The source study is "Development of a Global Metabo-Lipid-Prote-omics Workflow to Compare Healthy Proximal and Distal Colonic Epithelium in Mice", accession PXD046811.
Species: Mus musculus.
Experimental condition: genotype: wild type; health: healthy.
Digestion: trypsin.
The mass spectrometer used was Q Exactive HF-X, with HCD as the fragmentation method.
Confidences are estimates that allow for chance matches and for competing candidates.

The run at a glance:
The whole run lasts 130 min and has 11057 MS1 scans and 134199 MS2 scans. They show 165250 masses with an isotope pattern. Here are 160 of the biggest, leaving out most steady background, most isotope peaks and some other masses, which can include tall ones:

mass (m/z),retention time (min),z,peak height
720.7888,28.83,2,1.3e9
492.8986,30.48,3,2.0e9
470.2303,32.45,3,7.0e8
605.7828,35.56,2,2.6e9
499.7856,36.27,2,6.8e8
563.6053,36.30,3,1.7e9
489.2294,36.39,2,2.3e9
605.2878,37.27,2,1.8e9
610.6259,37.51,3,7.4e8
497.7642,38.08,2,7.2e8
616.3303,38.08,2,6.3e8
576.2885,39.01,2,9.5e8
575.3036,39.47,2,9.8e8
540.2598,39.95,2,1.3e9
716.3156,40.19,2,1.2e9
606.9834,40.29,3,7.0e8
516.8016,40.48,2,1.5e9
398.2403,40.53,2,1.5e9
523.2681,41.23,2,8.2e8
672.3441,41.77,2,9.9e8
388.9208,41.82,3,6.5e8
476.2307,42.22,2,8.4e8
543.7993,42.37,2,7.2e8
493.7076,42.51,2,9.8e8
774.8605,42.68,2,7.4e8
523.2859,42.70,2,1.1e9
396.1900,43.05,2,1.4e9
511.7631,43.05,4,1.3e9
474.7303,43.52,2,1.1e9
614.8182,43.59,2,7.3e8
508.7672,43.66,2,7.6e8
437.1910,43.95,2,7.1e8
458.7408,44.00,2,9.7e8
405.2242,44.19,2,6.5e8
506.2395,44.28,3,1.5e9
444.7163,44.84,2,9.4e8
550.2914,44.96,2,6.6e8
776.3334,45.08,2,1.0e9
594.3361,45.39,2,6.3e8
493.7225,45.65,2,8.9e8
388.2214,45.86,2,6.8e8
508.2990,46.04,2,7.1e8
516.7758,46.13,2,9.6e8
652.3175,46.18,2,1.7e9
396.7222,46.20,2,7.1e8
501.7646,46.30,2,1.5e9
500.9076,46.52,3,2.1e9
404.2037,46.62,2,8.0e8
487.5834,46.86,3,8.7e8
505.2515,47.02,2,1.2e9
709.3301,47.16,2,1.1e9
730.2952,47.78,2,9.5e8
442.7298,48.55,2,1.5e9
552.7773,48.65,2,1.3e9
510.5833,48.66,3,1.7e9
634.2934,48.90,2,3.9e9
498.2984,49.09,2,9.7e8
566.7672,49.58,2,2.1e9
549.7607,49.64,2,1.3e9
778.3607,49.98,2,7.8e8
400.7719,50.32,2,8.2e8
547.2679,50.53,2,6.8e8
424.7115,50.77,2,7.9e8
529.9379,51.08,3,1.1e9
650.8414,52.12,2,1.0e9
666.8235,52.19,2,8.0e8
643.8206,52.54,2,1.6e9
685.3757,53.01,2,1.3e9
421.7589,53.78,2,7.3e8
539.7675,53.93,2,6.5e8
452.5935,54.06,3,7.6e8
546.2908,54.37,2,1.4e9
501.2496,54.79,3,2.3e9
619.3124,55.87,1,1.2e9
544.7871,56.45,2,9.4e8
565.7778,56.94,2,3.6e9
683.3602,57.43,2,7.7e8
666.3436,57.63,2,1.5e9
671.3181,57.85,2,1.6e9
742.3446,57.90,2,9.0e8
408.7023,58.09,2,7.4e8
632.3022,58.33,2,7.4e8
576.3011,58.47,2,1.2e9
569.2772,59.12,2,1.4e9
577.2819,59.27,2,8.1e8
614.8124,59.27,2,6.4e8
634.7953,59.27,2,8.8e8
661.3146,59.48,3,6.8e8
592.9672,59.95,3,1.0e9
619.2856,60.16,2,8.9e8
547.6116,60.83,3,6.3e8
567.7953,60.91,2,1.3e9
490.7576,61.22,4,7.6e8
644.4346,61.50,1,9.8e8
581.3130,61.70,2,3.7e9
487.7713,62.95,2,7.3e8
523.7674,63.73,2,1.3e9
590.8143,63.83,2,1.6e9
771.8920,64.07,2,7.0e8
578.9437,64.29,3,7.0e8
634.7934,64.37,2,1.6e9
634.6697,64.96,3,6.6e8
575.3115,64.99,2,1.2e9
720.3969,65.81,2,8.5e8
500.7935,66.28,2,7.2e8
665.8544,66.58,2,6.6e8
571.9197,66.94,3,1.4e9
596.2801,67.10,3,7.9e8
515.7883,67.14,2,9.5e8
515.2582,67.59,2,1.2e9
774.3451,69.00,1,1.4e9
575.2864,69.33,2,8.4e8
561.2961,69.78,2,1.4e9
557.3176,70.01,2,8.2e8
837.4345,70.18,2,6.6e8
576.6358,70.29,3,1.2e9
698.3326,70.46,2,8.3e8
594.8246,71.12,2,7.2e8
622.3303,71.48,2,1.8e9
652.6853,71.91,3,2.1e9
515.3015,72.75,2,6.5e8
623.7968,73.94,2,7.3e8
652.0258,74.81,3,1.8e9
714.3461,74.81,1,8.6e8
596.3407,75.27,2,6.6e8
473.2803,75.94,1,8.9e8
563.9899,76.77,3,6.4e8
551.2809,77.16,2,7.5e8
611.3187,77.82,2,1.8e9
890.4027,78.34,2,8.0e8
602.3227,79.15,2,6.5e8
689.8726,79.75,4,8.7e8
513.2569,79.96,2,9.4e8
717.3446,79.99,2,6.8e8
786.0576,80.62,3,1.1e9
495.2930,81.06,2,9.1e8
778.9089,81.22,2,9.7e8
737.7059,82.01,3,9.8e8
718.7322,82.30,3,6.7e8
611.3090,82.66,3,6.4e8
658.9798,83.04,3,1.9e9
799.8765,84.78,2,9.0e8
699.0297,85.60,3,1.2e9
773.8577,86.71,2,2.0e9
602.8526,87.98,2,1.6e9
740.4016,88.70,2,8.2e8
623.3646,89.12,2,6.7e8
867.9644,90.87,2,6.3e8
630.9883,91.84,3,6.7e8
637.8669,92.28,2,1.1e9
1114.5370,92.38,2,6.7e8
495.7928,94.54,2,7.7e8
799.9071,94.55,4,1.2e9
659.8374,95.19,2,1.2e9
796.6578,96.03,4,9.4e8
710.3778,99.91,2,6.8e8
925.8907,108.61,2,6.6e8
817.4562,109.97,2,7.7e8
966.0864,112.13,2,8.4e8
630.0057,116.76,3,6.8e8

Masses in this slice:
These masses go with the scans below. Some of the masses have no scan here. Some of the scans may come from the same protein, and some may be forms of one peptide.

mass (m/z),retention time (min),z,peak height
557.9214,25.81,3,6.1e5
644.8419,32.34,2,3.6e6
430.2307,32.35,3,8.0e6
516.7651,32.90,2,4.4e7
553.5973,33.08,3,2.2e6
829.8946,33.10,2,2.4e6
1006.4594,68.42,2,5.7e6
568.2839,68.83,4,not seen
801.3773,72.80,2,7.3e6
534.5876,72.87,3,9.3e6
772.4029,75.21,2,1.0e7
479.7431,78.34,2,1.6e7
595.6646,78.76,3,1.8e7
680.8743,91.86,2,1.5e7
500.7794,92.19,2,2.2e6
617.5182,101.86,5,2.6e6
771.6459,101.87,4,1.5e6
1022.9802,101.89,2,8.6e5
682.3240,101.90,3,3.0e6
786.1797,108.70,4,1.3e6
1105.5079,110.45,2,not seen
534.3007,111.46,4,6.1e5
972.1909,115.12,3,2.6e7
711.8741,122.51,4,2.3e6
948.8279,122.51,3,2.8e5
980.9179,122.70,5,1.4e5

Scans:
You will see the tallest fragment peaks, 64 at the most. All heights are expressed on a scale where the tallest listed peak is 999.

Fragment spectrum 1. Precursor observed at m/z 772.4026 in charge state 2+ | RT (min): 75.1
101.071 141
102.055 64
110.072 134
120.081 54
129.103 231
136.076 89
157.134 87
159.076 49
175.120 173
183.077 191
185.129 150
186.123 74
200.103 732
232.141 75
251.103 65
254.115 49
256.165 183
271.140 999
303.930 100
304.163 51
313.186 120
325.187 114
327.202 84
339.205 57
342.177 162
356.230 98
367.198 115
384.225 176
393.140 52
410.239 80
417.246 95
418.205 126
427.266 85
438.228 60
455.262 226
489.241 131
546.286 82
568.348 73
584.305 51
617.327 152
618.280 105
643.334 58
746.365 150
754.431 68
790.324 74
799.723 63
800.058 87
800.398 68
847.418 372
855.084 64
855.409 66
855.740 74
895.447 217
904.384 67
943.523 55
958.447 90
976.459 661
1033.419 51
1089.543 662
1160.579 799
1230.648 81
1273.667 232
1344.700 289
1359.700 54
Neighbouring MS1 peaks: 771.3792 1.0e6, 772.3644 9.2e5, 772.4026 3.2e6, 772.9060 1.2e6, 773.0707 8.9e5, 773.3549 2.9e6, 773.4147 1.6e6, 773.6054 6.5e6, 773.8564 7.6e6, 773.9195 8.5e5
Matched peaks: 175.120: y(1) +R | 304.163: y(2) +E | 417.246: y(3) +L | 546.286: y(4) +E | 617.327: y(5) +A | 746.365: y(6) +E | 847.418: y(7) +T | 976.459: y(8) +E | 1089.543: y(9) +I | 1160.579: y(10) +A | 1273.667: y(11) +L | 1344.700: y(12) +A | 200.103: b(2) +AQ | 271.140: b(3) +A | 384.225: b(4) +L | 455.262: b(5) +A | 568.348: b(6) +I | 958.447: y(8)-H2O | 183.077: b(2)-NH3 | 254.115: b(3)-NH3 | 367.198: b(4)-NH3 | 356.230: a(4) | 427.266: a(5) | 157.134: internal-AL-CO | 185.129: internal-AL | 256.165: internal-ALA | 313.186: internal-QAL | 101.071: Imm-Q | 102.055: Imm-E
Interpretation: AQALAIETEAELER [99%]

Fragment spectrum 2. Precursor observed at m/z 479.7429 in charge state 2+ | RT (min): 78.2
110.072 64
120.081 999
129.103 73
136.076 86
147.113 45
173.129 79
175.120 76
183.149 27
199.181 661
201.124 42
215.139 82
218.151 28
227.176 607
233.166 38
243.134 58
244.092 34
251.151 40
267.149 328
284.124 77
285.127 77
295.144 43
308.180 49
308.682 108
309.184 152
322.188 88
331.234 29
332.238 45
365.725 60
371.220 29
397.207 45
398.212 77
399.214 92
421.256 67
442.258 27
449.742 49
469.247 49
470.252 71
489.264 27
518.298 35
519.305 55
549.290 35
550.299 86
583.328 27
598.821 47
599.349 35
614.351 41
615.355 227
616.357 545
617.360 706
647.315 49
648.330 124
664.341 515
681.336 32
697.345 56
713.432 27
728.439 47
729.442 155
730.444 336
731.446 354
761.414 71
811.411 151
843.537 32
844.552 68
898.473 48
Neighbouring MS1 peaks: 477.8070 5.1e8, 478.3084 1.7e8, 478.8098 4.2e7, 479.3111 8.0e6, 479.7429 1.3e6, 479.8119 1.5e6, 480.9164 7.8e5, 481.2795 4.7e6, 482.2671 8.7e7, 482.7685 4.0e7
Matched peaks: 175.120: y(1) +R | 322.188: y(2) +F | 421.256: y(3) +V | 550.299: y(4) +E | 664.341: y(5) +N | 811.411: y(6) +F | 295.144: b(2) +FF | 647.315: y(5)-NH3 | 397.207: y(6)-H2O++ | 267.149: a(2) | 120.081: Imm-F
Interpretation: FFNEVFR [99%]

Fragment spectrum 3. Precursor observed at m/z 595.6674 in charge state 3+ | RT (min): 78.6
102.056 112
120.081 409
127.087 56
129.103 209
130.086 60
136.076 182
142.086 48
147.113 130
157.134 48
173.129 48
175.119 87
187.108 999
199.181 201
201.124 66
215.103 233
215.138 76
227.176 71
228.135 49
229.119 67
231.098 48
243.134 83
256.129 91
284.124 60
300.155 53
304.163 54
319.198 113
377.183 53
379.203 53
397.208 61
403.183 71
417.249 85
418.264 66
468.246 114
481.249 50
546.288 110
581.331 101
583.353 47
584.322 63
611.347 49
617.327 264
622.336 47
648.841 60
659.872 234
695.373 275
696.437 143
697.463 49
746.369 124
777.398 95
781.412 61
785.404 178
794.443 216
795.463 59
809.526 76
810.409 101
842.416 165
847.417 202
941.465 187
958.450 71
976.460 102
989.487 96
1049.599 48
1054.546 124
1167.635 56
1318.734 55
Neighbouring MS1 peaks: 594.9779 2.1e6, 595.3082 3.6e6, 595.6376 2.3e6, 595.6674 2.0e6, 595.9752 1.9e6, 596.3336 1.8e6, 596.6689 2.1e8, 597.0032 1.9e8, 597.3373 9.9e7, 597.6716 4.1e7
Against scan 1, this peptide measures about 241.19 Da heavier. Recurring here: scan 1's y(1), y(2), y(3), y(4), y(5), y(6), y(7) and y(8). Shifted by that mass: scan 1's b(5) to 696.437 (b(7) here), b(6) to 809.526 (b(8) here).
Matched peaks: 175.119: y(1) +R | 304.163: y(2) +E | 417.249: y(3) +L | 546.288: y(4) +E | 617.327: y(5) +A | 746.369: y(6) +E | 847.417: y(7) +T | 976.460: y(8) +E | 696.437: b(7) | 809.526: b(8) +I | 958.450: y(8)-H2O | 611.347: b(12)-H2O++ | 102.056: Imm-E
Interpretation: LKAQALAIETEAELER [90%]

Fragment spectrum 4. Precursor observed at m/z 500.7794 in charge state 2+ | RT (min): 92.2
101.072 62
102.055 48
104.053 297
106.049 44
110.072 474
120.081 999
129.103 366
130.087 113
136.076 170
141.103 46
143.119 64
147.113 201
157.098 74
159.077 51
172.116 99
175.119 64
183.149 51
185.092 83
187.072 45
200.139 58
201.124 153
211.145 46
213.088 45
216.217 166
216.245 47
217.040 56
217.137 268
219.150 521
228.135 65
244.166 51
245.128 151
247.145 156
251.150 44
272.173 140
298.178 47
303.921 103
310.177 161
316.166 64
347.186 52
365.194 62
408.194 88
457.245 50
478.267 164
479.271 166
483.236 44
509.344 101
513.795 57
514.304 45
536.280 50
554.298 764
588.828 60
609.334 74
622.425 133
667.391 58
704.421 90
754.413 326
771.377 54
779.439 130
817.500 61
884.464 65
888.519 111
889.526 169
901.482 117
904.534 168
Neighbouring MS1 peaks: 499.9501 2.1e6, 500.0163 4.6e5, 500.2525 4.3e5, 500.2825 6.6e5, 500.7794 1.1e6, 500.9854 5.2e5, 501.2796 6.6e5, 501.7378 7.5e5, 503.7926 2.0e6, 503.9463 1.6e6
Matched peaks: 147.113: y(1) +K | 310.177: y(2) +Y | 457.245: y(3) +F | 554.298: y(4) +P | 754.413: y(6) +SI | 901.482: y(7) +F | 247.145: b(2) +VF | 129.103: y(1)-H2O | 130.087: y(1)-NH3 | 884.464: y(7)-NH3 | 316.166: b(3)-H2O | 219.150: a(2) | 183.149: internal-IP-CO | 201.124: internal-SI | 211.145: internal-IP | 245.128: internal-PF | 298.178: internal-SIP | 408.194: internal-PFY | 120.081: Imm-F | 136.076: Imm-Y
Interpretation: VFSIPFYK [99%]

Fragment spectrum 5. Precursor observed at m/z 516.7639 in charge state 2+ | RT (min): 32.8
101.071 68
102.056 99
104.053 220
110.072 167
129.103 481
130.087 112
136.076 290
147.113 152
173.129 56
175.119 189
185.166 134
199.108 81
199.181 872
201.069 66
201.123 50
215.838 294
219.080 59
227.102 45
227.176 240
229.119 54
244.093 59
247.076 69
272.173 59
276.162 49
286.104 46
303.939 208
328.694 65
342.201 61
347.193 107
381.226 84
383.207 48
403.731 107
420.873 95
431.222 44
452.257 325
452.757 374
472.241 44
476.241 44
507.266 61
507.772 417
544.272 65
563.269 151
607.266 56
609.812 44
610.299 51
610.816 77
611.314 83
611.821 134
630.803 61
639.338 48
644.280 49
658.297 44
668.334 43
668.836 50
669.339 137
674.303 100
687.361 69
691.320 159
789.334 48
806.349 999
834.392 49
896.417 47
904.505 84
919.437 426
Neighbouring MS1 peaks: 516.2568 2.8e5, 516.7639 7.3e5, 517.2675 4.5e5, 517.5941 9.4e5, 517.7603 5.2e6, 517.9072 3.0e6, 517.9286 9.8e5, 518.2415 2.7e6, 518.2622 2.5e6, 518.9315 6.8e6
Matched peaks: 147.113: y(1) +K | 347.193: y(3) +AE | 476.241: y(4) +E | 563.269: y(5) +S | 691.320: y(6) +Q | 806.349: y(7) +D | 919.437: y(8) +L | 227.176: b(2) +IL | 342.201: b(3) +D | 129.103: y(1)-H2O | 130.087: y(1)-NH3 | 674.303: y(6)-NH3 | 789.334: y(7)-NH3 | 452.257: b(4)-H2O | 668.334: b(6)-H2O | 199.181: a(2) | 201.123: internal-LD-CO | 229.119: internal-LD | 244.093: internal-DQ | 101.071: Imm-Q | 102.056: Imm-E
Interpretation: ILDQSEAEK [99%]

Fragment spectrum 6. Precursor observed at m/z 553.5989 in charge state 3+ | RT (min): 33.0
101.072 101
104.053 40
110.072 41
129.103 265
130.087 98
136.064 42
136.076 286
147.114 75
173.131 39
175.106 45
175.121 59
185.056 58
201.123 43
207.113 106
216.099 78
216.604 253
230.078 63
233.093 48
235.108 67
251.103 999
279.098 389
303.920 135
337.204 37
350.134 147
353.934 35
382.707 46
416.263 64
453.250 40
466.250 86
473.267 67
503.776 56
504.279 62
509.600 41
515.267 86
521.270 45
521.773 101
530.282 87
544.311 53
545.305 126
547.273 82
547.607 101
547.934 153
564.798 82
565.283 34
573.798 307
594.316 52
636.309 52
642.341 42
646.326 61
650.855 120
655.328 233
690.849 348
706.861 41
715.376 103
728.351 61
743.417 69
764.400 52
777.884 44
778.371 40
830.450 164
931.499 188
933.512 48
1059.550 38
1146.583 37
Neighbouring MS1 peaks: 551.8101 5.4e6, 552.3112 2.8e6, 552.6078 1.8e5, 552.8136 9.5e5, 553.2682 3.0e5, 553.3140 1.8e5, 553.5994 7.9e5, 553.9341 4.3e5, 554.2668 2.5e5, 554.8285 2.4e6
Matched peaks: 147.114: y(1) +K | 473.267: y(5) | 743.417: y(8) +GGR | 830.450: y(9) +S | 931.499: y(10) +T | 466.250: y(10)++ | 1059.550: y(11) +Q | 530.282: y(11)++ | 1146.583: y(12) +S | 573.798: y(12)++ | 655.328: y(13)++ +Y | 690.849: y(14)++ +A | 279.098: b(2) +DY | 350.134: b(3) +A | 129.103: y(1)-H2O | 130.087: y(1)-NH3 | 521.270: y(11)-H2O++ | 521.773: y(11)-NH3++ | 564.798: y(12)-H2O++ | 565.283: y(12)-NH3++ | 646.326: y(13)-H2O++ | 251.103: a(2) | 207.113: internal-YA-CO | 216.099: internal-SQ | 235.108: internal-YA | 101.072: Imm-Q | 136.076: Imm-Y
Interpretation: DYAYSQTSGGRPGATK [99%]

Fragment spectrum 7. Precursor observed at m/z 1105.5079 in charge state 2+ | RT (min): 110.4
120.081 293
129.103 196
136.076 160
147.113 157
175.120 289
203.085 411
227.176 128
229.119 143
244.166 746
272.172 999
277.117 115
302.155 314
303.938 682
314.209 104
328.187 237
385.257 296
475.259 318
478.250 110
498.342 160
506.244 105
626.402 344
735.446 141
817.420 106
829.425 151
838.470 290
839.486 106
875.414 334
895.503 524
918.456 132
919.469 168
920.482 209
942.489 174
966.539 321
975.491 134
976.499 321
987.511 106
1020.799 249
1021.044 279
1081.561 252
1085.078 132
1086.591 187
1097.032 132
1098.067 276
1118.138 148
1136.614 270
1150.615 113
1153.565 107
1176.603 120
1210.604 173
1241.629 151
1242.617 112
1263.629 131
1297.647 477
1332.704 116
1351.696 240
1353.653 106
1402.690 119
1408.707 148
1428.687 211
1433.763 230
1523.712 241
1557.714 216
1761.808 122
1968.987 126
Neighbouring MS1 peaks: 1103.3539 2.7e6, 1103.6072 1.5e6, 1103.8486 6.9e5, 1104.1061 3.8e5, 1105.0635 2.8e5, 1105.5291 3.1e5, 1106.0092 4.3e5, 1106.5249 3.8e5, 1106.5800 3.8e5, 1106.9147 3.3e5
Matched peaks: 175.120: y(1) +R | 272.172: y(2) +P | 385.257: y(3) +L | 498.342: y(4) +L | 626.402: y(6) +GA | 838.470: y(8) +PD | 895.503: y(9) +G | 966.539: y(10) +A | 1081.561: y(11) +D | 1210.604: y(12) +E | 1297.647: y(13) +S | 1428.687: y(14) +M | 1557.714: y(15) +E | 1761.808: y(17) +GF | 203.085: b(2) +MA | 302.155: b(3) +V | 506.244: b(5) +FG | 475.259: y(10)-NH3++ | 478.250: a(5) | 227.176: internal-LL | 277.117: internal-FE | 120.081: Imm-F
Interpretation: MAVFGFEMSEDAGPDGALLPR [90%]

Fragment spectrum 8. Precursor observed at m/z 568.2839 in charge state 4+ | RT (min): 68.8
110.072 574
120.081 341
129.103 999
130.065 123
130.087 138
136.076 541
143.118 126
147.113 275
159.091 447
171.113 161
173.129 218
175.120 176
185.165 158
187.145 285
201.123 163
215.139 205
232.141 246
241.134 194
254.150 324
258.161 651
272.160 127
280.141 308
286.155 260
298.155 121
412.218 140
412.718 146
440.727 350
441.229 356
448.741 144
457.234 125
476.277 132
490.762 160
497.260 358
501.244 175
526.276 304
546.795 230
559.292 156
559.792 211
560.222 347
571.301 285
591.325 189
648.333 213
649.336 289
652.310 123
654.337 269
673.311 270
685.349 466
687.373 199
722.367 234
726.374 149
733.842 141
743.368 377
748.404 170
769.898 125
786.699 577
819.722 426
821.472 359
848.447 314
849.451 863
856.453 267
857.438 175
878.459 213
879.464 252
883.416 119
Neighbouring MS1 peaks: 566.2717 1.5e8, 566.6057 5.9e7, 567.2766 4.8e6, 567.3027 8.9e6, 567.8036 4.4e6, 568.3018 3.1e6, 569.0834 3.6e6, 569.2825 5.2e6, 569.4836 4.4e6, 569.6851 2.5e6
Matched peaks: 147.113: y(1) +K | 687.373: y(6) | 571.301: y(11)++ | 685.349: y(13)++ +PM | 457.234: y(13)+++ | 560.222: b(4) | 673.311: b(5) +I | 129.103: y(1)-H2O | 130.087: y(1)-NH3 | 733.842: y(14)-H2O++ | 883.416: b(7)-H2O | 110.072: Imm-H | 136.076: Imm-Y
Interpretation: HYC(+57.02)VILDPMGPDGKNQLGQK [90%]

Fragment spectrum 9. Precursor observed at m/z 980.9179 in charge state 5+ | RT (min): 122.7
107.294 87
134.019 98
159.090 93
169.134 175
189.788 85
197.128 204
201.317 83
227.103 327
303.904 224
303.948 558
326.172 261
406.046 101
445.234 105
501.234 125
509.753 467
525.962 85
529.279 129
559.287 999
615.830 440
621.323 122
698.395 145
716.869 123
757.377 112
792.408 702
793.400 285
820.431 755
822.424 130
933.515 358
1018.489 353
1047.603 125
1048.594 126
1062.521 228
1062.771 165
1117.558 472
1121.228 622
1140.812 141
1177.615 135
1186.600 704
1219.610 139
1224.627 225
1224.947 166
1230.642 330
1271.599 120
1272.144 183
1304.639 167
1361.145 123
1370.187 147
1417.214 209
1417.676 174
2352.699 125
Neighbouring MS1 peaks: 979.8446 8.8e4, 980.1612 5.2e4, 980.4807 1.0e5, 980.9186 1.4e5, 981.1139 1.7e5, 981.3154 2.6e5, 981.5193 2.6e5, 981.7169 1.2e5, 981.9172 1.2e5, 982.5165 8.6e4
Matched peaks: none made
Interpretation: none found

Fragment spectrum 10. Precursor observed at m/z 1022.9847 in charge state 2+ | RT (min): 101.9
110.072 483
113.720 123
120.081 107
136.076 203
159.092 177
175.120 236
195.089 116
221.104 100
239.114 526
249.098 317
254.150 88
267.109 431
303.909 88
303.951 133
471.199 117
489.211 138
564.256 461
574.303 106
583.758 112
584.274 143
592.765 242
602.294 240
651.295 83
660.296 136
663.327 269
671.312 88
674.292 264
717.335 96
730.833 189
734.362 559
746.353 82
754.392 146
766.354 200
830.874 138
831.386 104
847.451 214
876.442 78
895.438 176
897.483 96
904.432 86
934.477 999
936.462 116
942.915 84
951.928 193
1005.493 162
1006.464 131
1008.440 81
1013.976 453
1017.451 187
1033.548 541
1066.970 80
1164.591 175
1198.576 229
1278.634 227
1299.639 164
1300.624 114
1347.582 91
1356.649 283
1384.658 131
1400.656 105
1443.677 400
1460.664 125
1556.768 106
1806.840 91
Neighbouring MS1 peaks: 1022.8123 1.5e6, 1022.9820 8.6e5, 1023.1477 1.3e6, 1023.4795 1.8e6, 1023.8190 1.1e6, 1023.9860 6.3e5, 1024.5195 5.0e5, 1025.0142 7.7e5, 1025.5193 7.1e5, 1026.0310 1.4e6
Matched peaks: 175.120: y(1) +R | 754.392: y(6) | 1299.639: y(10) | 1356.649: y(11) +G | 1443.677: y(12) +S | 1556.768: y(13) +I | 1806.840: y(15) +SY | 239.114: b(2) +HT | 489.211: b(4) +SY | 602.294: b(5) +I | 746.353: b(7) +SG | 221.104: b(2)-H2O | 471.199: b(4)-H2O | 584.274: b(5)-H2O | 671.312: b(6)-H2O | 574.303: a(5) | 1013.976: p-H2O++ | 110.072: Imm-H | 120.081: Imm-F | 136.076: Imm-Y | 159.092: Imm-W
Interpretation: HTSYISGPWFDMYLTAR [90%]
Probable co-eluting peptide: EHPDRFIEC(+57.02)YIAEQNMVSIAVGC(+57.02)ATR, 3+, precursor 1022.81. Ions: 267.109: b(2) | 564.256: y(5) | 663.327: y(6) | 734.362: y(7) | 847.451: y(8) | 934.477: y(9) | 1033.548: y(10) | 1164.591: y(11) | 1278.634: y(12) | 1347.582: b(10) | 1460.664: b(11)

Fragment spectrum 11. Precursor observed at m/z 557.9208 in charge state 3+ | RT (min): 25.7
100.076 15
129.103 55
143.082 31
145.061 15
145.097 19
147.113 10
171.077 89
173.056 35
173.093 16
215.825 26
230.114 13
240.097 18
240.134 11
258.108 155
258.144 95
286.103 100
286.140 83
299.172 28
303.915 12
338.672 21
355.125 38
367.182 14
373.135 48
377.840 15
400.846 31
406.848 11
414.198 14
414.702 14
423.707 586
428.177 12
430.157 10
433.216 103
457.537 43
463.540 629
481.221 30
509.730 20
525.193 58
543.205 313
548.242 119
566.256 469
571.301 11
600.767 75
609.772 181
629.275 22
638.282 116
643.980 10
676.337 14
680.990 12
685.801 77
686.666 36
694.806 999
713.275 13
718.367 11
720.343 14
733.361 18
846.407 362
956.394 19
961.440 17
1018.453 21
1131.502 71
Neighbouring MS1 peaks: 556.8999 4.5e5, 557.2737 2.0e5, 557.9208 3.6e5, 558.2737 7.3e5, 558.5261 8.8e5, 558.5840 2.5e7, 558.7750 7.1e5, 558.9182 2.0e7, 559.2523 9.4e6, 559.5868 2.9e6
Matched peaks: 961.440: y(9) | 481.221: y(9)++ | 1018.453: y(10) +G | 509.730: y(10)++
Interpretation: (+42.01)-VAEAPSGGTEPGSEGER [45%]; or something unlisted [55%]

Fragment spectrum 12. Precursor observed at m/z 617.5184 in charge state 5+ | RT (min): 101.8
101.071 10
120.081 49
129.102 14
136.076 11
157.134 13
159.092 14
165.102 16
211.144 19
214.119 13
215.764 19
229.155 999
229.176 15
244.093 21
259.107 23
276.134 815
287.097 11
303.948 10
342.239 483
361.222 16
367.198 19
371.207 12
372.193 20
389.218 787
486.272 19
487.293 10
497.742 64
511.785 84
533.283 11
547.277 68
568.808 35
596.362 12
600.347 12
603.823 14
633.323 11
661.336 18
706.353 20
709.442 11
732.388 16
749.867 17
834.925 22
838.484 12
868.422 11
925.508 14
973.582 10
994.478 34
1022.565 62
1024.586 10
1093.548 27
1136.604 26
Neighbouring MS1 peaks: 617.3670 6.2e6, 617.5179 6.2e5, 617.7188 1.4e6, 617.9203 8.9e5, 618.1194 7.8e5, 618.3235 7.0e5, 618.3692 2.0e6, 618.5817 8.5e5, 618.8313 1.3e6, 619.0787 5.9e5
Matched peaks: 596.362: y(5) | 709.442: y(6) +I | 838.484: y(7) +E | 925.508: y(8) +S | 1022.565: y(9) +P | 511.785: y(9)++ | 1136.604: y(10) +N | 568.808: y(10)++ | 633.323: b(5) | 732.388: b(6) +V | 994.478: b(8) +FD | 497.742: b(8)++ | 1093.548: b(9) +V | 547.277: b(9)++ | 603.823: b(10)++ +L | 661.336: b(11)++ +D | 868.422: b(15)++ | 129.102: y(1)-H2O | 101.071: Imm-Q | 120.081: Imm-F | 136.076: Imm-Y
Interpretation: KGHFYVFDVLDQDGNIVNPSEIQAHLK [90%]

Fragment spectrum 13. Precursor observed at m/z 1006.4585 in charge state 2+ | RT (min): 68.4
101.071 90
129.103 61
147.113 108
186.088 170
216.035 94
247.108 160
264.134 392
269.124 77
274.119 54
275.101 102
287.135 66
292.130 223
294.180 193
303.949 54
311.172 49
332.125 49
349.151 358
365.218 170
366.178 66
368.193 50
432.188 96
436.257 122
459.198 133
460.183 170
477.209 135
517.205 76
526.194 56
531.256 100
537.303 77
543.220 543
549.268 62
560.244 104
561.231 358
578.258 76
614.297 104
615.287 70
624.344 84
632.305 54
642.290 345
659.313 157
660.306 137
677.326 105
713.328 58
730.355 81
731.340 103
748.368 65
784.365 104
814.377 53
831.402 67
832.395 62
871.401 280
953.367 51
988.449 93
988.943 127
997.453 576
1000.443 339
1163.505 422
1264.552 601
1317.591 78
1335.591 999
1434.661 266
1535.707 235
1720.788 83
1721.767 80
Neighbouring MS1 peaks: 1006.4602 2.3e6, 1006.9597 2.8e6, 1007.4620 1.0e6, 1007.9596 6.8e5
Matched peaks: 147.113: y(1) +K | 294.180: y(2) +F | 365.218: y(3) +A | 436.257: y(4) +A | 537.303: y(5) +T | 784.365: y(7) +C(+57.02)S | 871.401: y(8) +S | 1000.443: y(9) +E | 1163.505: y(10) +Y | 1264.552: y(11) +T | 1335.591: y(12) +A | 1434.661: y(13) +V | 1535.707: y(14) +T | 1720.788: y(16) +GQ | 292.130: b(2) +QY | 349.151: b(3) +G | 477.209: b(4) +Q | 578.258: b(5) +T | 677.326: b(6) +V | 748.368: b(7) +A | 129.103: y(1)-H2O | 1317.591: y(12)-H2O | 274.119: b(2)-H2O | 275.101: b(2)-NH3 | 332.125: b(3)-NH3 | 459.198: b(4)-H2O | 460.183: b(4)-NH3 | 560.244: b(5)-H2O | 561.231: b(5)-NH3 | 659.313: b(6)-H2O | 660.306: b(6)-NH3 | 730.355: b(7)-H2O | 731.340: b(7)-NH3 | 831.402: b(8)-H2O | 101.071: a(1) | 264.134: a(2) | 997.453: p-H2O++ | 186.088: internal-GQ | 269.124: internal-GQT-H2O | 287.135: internal-GQT
Interpretation: QYGQTVATYESC(+57.02)STAAFK [99%]

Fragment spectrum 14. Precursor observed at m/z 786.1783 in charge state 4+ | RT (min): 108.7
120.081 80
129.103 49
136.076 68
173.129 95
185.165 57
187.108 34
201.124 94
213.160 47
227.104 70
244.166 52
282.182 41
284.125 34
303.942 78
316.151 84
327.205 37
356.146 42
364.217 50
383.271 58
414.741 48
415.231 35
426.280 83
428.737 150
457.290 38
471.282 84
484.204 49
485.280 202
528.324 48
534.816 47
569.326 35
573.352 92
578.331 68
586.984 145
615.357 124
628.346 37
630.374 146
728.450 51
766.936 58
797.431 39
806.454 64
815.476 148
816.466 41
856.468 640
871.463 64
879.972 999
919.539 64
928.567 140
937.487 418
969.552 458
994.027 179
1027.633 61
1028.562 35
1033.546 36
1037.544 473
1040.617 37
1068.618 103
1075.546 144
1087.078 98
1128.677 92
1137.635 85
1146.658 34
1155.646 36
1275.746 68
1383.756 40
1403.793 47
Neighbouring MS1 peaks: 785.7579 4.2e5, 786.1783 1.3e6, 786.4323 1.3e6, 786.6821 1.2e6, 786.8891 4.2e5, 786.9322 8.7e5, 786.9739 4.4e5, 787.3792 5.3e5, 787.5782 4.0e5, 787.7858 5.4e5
Matched peaks: 244.166: y(2) +PK | 457.290: y(4) +GR | 528.324: y(5) +A | 615.357: y(6) +S | 728.450: y(7) +L | 815.476: y(8) +S | 928.567: y(9) +L | 1027.633: y(10) +V | 1128.677: y(11) +T | 1275.746: y(12) +F | 1403.793: y(13) +Q | 766.936: y(14)++ +E | 879.972: y(16)++ +PE | 586.984: y(16)+++ | 937.487: y(17)++ +D | 994.027: y(18)++ +L | 1037.544: y(19)++ +S | 1087.078: y(20)++ +V | 426.280: b(4) | 573.352: b(5) +F | 630.374: b(6) +G | 364.217: b(7)++ +P | 856.468: b(8) +E | 428.737: b(8)++ | 969.552: b(9) +L | 485.280: b(9)++ | 1068.618: b(10) +V | 534.816: b(10)++ | 1155.646: b(11) +S | 578.331: b(11)++ | 1383.756: b(13) +LD | 129.103: y(1)-H2O | 871.463: y(16)-NH3++ | 1137.635: b(11)-H2O | 569.326: b(11)-H2O++ | 173.129: internal-SL-CO | 187.108: internal-VS | 201.124: internal-SL | 227.104: internal-PE | 284.125: internal-GPE | 316.151: internal-SLD | 356.146: internal-PEE | 484.204: internal-PEEQ | 120.081: Imm-F
Interpretation: ARVVFGPELVSLDPEEQFTVLSLSAGRPK [99%]
Probable co-eluting peptide: VINVNLIGTFNVIR, 2+, precursor 786.47. Ions: 213.160: b(2) | 327.205: b(3) | 806.454: y(7) | 919.539: y(8) | 1146.658: y(10)

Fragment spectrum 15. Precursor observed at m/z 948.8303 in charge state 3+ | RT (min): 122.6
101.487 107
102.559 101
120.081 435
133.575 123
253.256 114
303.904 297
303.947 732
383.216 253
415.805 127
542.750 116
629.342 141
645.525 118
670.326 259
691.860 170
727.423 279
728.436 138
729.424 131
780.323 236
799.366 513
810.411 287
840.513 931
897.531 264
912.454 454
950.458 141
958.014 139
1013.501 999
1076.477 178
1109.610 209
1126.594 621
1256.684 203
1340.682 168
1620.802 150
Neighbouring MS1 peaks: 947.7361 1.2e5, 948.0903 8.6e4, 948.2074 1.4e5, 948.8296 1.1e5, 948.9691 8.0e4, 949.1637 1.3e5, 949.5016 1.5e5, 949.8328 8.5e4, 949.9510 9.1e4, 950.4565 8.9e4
Matched peaks: 383.216: y(3) +HAR | 670.326: y(6) +TAD | 799.366: y(7) +E | 912.454: y(8) +I | 1013.501: y(9) +T | 1126.594: y(10) +I | 1340.682: y(12) +DV | 727.423: b(6) | 840.513: b(7) +L | 897.531: b(8) +G | 1109.610: b(10) +PD | 1256.684: b(11) +F | 810.411: b(14)++ +FTD | 958.014: b(17)-H2O++ | 120.081: Imm-F
Interpretation: RALC(+57.02)LLLGPDFFTDVITIETADHAR [99%]

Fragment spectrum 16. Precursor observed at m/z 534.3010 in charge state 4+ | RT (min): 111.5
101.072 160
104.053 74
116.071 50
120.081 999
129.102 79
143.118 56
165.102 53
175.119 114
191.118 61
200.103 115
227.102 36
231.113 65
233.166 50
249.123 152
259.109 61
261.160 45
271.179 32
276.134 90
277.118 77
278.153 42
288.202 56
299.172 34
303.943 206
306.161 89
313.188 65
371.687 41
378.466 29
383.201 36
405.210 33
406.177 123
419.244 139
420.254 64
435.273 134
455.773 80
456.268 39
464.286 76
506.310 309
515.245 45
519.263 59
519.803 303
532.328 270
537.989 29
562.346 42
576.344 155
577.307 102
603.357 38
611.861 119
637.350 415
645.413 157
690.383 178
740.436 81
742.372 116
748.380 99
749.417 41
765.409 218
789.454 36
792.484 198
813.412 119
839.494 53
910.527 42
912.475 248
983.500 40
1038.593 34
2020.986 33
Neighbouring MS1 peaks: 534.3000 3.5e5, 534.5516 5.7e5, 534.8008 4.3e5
Matched peaks: 175.119: y(1) +R | 288.202: y(2) +L | 435.273: y(3) +F | 506.310: y(4) +A | 637.350: y(5) +M | 765.409: y(6) +Q | 383.201: y(6)++ | 912.475: y(7) +F | 983.500: y(8) +A | 129.102: b(2)++ +KK | 740.436: b(7) | 839.494: b(8) +V | 420.254: b(8)++ | 910.527: b(9) +A | 455.773: b(9)++ | 1038.593: b(10) +Q | 519.803: b(10)++ | 576.344: b(11)++ +L | 611.861: b(12)++ +A | 749.417: b(14)++ +FQ | 271.179: y(2)-NH3 | 748.380: y(6)-NH3 | 603.357: b(12)-NH3++ | 200.103: internal-AQ | 233.166: internal-FL-CO | 261.160: internal-FL | 276.134: internal-FQ | 299.172: internal-VAQ | 313.188: internal-AQL | 101.072: Imm-Q | 104.053: Imm-M | 120.081: Imm-F
Interpretation: KKLSPDAVAQLAFQMAFLR [99%]
Probable co-eluting peptide: HMVFLGGAVLADIMK, 3+, precursor 534.62. Ions: 278.153: y(2) | 515.245: b(4) | 690.383: y(6) | 742.372: b(7) | 789.454: y(7) | 813.412: b(8)

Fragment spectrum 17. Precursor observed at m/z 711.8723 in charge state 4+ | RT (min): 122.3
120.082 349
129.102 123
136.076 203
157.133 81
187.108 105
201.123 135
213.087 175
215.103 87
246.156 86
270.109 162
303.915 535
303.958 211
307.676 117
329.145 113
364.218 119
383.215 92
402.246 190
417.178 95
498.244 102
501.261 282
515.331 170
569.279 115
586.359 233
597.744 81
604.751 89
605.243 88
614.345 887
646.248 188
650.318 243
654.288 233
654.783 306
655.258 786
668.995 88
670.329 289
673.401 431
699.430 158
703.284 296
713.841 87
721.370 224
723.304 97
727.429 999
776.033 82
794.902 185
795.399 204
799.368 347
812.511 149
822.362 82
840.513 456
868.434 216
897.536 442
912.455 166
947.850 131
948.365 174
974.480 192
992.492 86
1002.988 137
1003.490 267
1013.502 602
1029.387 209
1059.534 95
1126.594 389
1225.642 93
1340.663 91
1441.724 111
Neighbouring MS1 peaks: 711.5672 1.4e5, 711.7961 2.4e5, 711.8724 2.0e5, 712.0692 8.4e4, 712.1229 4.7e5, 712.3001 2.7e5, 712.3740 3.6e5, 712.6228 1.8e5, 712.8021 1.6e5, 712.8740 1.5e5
Same neutral mass as scan 15, in a different charge state and at about the same time. Recurring here: that scan's b(7), b(8), y(3), y(6), y(7), y(8), y(9) and y(10).
Matched peaks: 246.156: y(2) +AR | 383.215: y(3) +H | 498.244: y(4) +D | 569.279: y(5) +A | 670.329: y(6) +T | 799.368: y(7) +E | 912.455: y(8) +I | 1013.502: y(9) +T | 1126.594: y(10) +I | 1225.642: y(11) +V | 1441.724: y(13) +TD | 721.370: y(13)++ | 794.902: y(14)++ +F | 868.434: y(15)++ +F | 974.480: y(17)++ +PD | 1002.988: y(18)++ +G | 668.995: y(18)+++ | 1059.534: y(19)++ +L | 501.261: b(4) | 614.345: b(5) +L | 307.676: b(5)++ | 727.429: b(6) +L | 364.218: b(6)++ | 840.513: b(7) +L | 897.536: b(8) +G | 699.430: a(6) | 187.108: internal-DV-CO | 213.087: internal-PD | 215.103: internal-DV | 270.109: internal-GPD | 417.178: internal-GPDF | 723.304: internal-PDFFTD | 120.082: Imm-F | 795.399: y(14)++ isotope | 1003.490: y(18)++ isotope
Interpretation: RALC(+57.02)LLLGPDFFTDVITIETADHAR [99%]

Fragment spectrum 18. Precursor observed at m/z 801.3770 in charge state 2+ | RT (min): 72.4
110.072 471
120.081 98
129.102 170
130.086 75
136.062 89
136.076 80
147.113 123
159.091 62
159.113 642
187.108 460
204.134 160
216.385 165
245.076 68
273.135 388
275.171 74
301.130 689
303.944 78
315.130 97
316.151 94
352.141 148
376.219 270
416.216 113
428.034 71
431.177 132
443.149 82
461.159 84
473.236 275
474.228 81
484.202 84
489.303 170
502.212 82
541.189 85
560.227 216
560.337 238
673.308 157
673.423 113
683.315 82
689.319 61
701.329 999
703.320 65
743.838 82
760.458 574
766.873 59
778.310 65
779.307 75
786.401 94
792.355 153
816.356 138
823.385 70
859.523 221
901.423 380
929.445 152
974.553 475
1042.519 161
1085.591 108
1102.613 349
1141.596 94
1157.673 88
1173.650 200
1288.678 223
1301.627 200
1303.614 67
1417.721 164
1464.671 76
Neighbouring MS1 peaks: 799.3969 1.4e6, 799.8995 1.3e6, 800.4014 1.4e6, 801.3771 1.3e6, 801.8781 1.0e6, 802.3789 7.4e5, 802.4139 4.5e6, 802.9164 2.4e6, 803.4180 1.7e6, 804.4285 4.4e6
Compared with scan 8, the neutral mass is about 668.37 Da lighter. Recurring here: that scan's b(4), b(5) and y(1).
Matched peaks: 147.113: y(1) +K | 204.134: y(2) +G | 416.216: y(4) +PD | 473.236: y(5) +G | 701.329: y(7) +PM | 816.356: y(8) +D | 929.445: y(9) +L | 1042.519: y(10) +I | 1141.596: y(11) +V | 1301.627: y(12) +C(+57.02) | 1464.671: y(13) +Y | 301.130: b(2) +HY | 461.159: b(3) +C(+57.02) | 560.227: b(4) +V | 673.308: b(5) +I | 786.401: b(6) +L | 901.423: b(7) +D | 129.102: y(1)-H2O | 130.086: y(1)-NH3 | 187.108: y(2)-NH3 | 683.315: y(7)-H2O | 443.149: b(3)-H2O | 273.135: a(2) | 110.072: Imm-H | 136.076: Imm-Y
Interpretation: HYC(+57.02)VILDPMGPDGK [99%]

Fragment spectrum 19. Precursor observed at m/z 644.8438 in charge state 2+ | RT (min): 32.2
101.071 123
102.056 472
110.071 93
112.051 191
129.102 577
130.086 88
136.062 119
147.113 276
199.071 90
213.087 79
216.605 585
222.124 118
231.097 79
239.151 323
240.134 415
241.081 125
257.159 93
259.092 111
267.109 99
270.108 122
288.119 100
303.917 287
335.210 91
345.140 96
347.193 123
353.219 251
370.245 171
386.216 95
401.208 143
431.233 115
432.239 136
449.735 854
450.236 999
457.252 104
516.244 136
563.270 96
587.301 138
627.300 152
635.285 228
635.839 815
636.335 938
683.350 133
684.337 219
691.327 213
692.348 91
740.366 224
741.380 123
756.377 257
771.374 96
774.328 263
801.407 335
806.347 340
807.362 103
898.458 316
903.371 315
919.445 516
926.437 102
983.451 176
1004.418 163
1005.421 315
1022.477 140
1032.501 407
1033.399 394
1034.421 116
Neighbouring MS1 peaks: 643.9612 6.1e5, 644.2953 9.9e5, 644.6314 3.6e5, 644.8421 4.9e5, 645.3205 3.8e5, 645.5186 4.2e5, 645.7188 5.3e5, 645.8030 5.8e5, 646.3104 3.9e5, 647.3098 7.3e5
Against scan 5, this peptide measures about 256.16 Da heavier. The peaks in common include that scan's y(1), y(3), y(5), y(6), y(7) and y(8).
Matched peaks: 147.113: y(1) +K | 347.193: y(3) +AE | 563.270: y(5) +SE | 691.327: y(6) +Q | 806.347: y(7) +D | 919.445: y(8) +L | 1032.501: y(9) +I | 257.159: b(2) +QK | 370.245: b(3) +I | 129.102: y(1)-H2O | 130.086: y(1)-NH3 | 239.151: b(2)-H2O | 240.134: b(2)-NH3 | 353.219: b(3)-NH3 | 101.071: a(1) | 635.839: p-H2O++ | 636.335: p-NH3++ | 270.108: internal-SEA-H2O | 288.119: internal-SEA | 345.140: internal-QSE | 102.056: Imm-E
Interpretation: QKILDQSEAEK [99%]
Probable co-eluting peptide: RTEEEEEEPPDAQTAAK, 3+, precursor 643.96. Ions: 516.244: b(4) | 774.328: b(6) | 801.407: y(8) | 898.458: y(9) | 903.371: b(7)

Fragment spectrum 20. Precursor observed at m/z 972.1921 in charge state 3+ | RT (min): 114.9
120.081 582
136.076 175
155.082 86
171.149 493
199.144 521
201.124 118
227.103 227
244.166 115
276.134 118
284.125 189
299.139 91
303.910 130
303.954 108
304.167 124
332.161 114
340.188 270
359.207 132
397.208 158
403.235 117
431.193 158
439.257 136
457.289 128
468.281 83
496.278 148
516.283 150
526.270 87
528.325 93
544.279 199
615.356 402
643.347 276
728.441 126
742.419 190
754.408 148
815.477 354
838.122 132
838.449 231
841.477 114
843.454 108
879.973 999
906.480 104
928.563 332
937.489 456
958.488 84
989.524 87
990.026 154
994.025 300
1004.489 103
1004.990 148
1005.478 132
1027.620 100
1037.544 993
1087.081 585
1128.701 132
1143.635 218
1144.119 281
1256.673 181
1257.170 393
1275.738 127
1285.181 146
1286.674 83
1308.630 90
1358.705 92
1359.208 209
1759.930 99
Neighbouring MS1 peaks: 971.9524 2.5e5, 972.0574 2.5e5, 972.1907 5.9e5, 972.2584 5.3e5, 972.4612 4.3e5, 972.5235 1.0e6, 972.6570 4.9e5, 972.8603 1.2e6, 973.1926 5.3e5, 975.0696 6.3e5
Relative to scan 14, this peptide measures about 227.13 Da lighter. The peaks in common include that scan's y(9), y(10), y(12), y(16)++, y(17)++, y(18)++, y(19)++ and y(20)++. Moved by the same mass: that scan's b(4) to 199.144 (b(2) here), b(6) to 403.235 (b(4) here), b(9) to 742.419 (b(7) here), b(10) to 841.477 (b(8) here).
Matched peaks: 244.166: y(2) +PK | 457.289: y(4) +GR | 528.325: y(5) +A | 615.356: y(6) +S | 728.441: y(7) +L | 815.477: y(8) +S | 928.563: y(9) +L | 1027.620: y(10) +V | 1275.738: y(12) +FT | 879.973: y(16)++ | 937.489: y(17)++ +D | 994.025: y(18)++ +L | 1037.544: y(19)++ +S | 1087.081: y(20)++ +V | 1143.635: y(21)++ +L | 1256.673: y(23)++ +PE | 1285.181: y(24)++ +G | 1358.705: y(25)++ +F | 199.144: b(2) +VV | 403.235: b(4) +FG | 742.419: b(7) +PEL | 841.477: b(8) +V | 171.149: a(2) | 155.082: internal-GP | 201.124: internal-SL | 227.103: internal-PE | 276.134: internal-QF | 284.125: internal-GPE | 304.167: internal-VFG | 340.188: internal-PEL | 397.208: internal-GPEL | 431.193: internal-FGPE | 439.257: internal-PELV | 120.081: Imm-F | 1257.170: y(23)++ isotope | 1359.208: y(25)++ isotope
Interpretation: VVFGPELVSLDPEEQFTVLSLSAGRPK [99%]

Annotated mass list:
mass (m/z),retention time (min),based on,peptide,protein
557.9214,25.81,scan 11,(+42.01)-VAEAPSGGTEPGSEGER (only a guess),"Ybx2, if the peptide is right"
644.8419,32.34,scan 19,QKILDQSEAEK,Mvp
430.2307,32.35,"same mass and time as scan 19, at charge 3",QKILDQSEAEK,Mvp
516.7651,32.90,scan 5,ILDQSEAEK,Mvp
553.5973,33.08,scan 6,DYAYSQTSGGRPGATK,Itga2
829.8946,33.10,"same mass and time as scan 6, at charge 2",DYAYSQTSGGRPGATK,Itga2
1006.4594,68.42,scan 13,QYGQTVATYESC(+57.02)STAAFK,Cpt2
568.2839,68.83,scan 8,HYC(+57.02)VILDPMGPDGKNQLGQK,Mvp
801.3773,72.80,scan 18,HYC(+57.02)VILDPMGPDGK,Mvp
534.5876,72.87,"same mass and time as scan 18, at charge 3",HYC(+57.02)VILDPMGPDGK,Mvp
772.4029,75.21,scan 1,AQALAIETEAELER,Mvp
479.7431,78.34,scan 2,FFNEVFR,Cpt2
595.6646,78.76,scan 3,LKAQALAIETEAELER,Mvp
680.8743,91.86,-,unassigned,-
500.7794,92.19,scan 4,VFSIPFYK,Itga2
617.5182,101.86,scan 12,KGHFYVFDVLDQDGNIVNPSEIQAHLK,Cpt2
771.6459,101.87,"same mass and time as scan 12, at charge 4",KGHFYVFDVLDQDGNIVNPSEIQAHLK,Cpt2
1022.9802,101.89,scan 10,HTSYISGPWFDMYLTAR,Cpt2
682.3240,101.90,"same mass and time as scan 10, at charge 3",HTSYISGPWFDMYLTAR,Cpt2
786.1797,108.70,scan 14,ARVVFGPELVSLDPEEQFTVLSLSAGRPK,Mvp
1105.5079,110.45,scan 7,MAVFGFEMSEDAGPDGALLPR,Mvp
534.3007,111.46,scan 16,KKLSPDAVAQLAFQMAFLR,Cpt2
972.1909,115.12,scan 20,VVFGPELVSLDPEEQFTVLSLSAGRPK,Mvp
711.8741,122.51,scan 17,RALC(+57.02)LLLGPDFFTDVITIETADHAR,Mvp
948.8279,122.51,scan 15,RALC(+57.02)LLLGPDFFTDVITIETADHAR,Mvp
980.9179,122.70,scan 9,unassigned,-

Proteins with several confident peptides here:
- Scans 1, 3, 5, 7, 8, 14, 15, 17, 18, 19 and 20: 10 peptides of Major vault protein (Mvp, Q9EQK5). These scans cover residues 280-299, 478-506, 512-536, 601-621, 691-701 and 746-761 of its 861 residues.
- Scans 2, 10, 12, 13 and 16: 5 peptides of Carnitine O-palmitoyltransferase 2, mitochondrial (Cpt2, P52825). These scans cover residues 108-124, 248-274, 383-389 and 459-495 of its 658 residues.
- Scans 4 and 6: 2 peptides of Integrin alpha-2 (Itga2, Q62469). These scans cover residues 258-273 and 777-784 of its 1178 residues.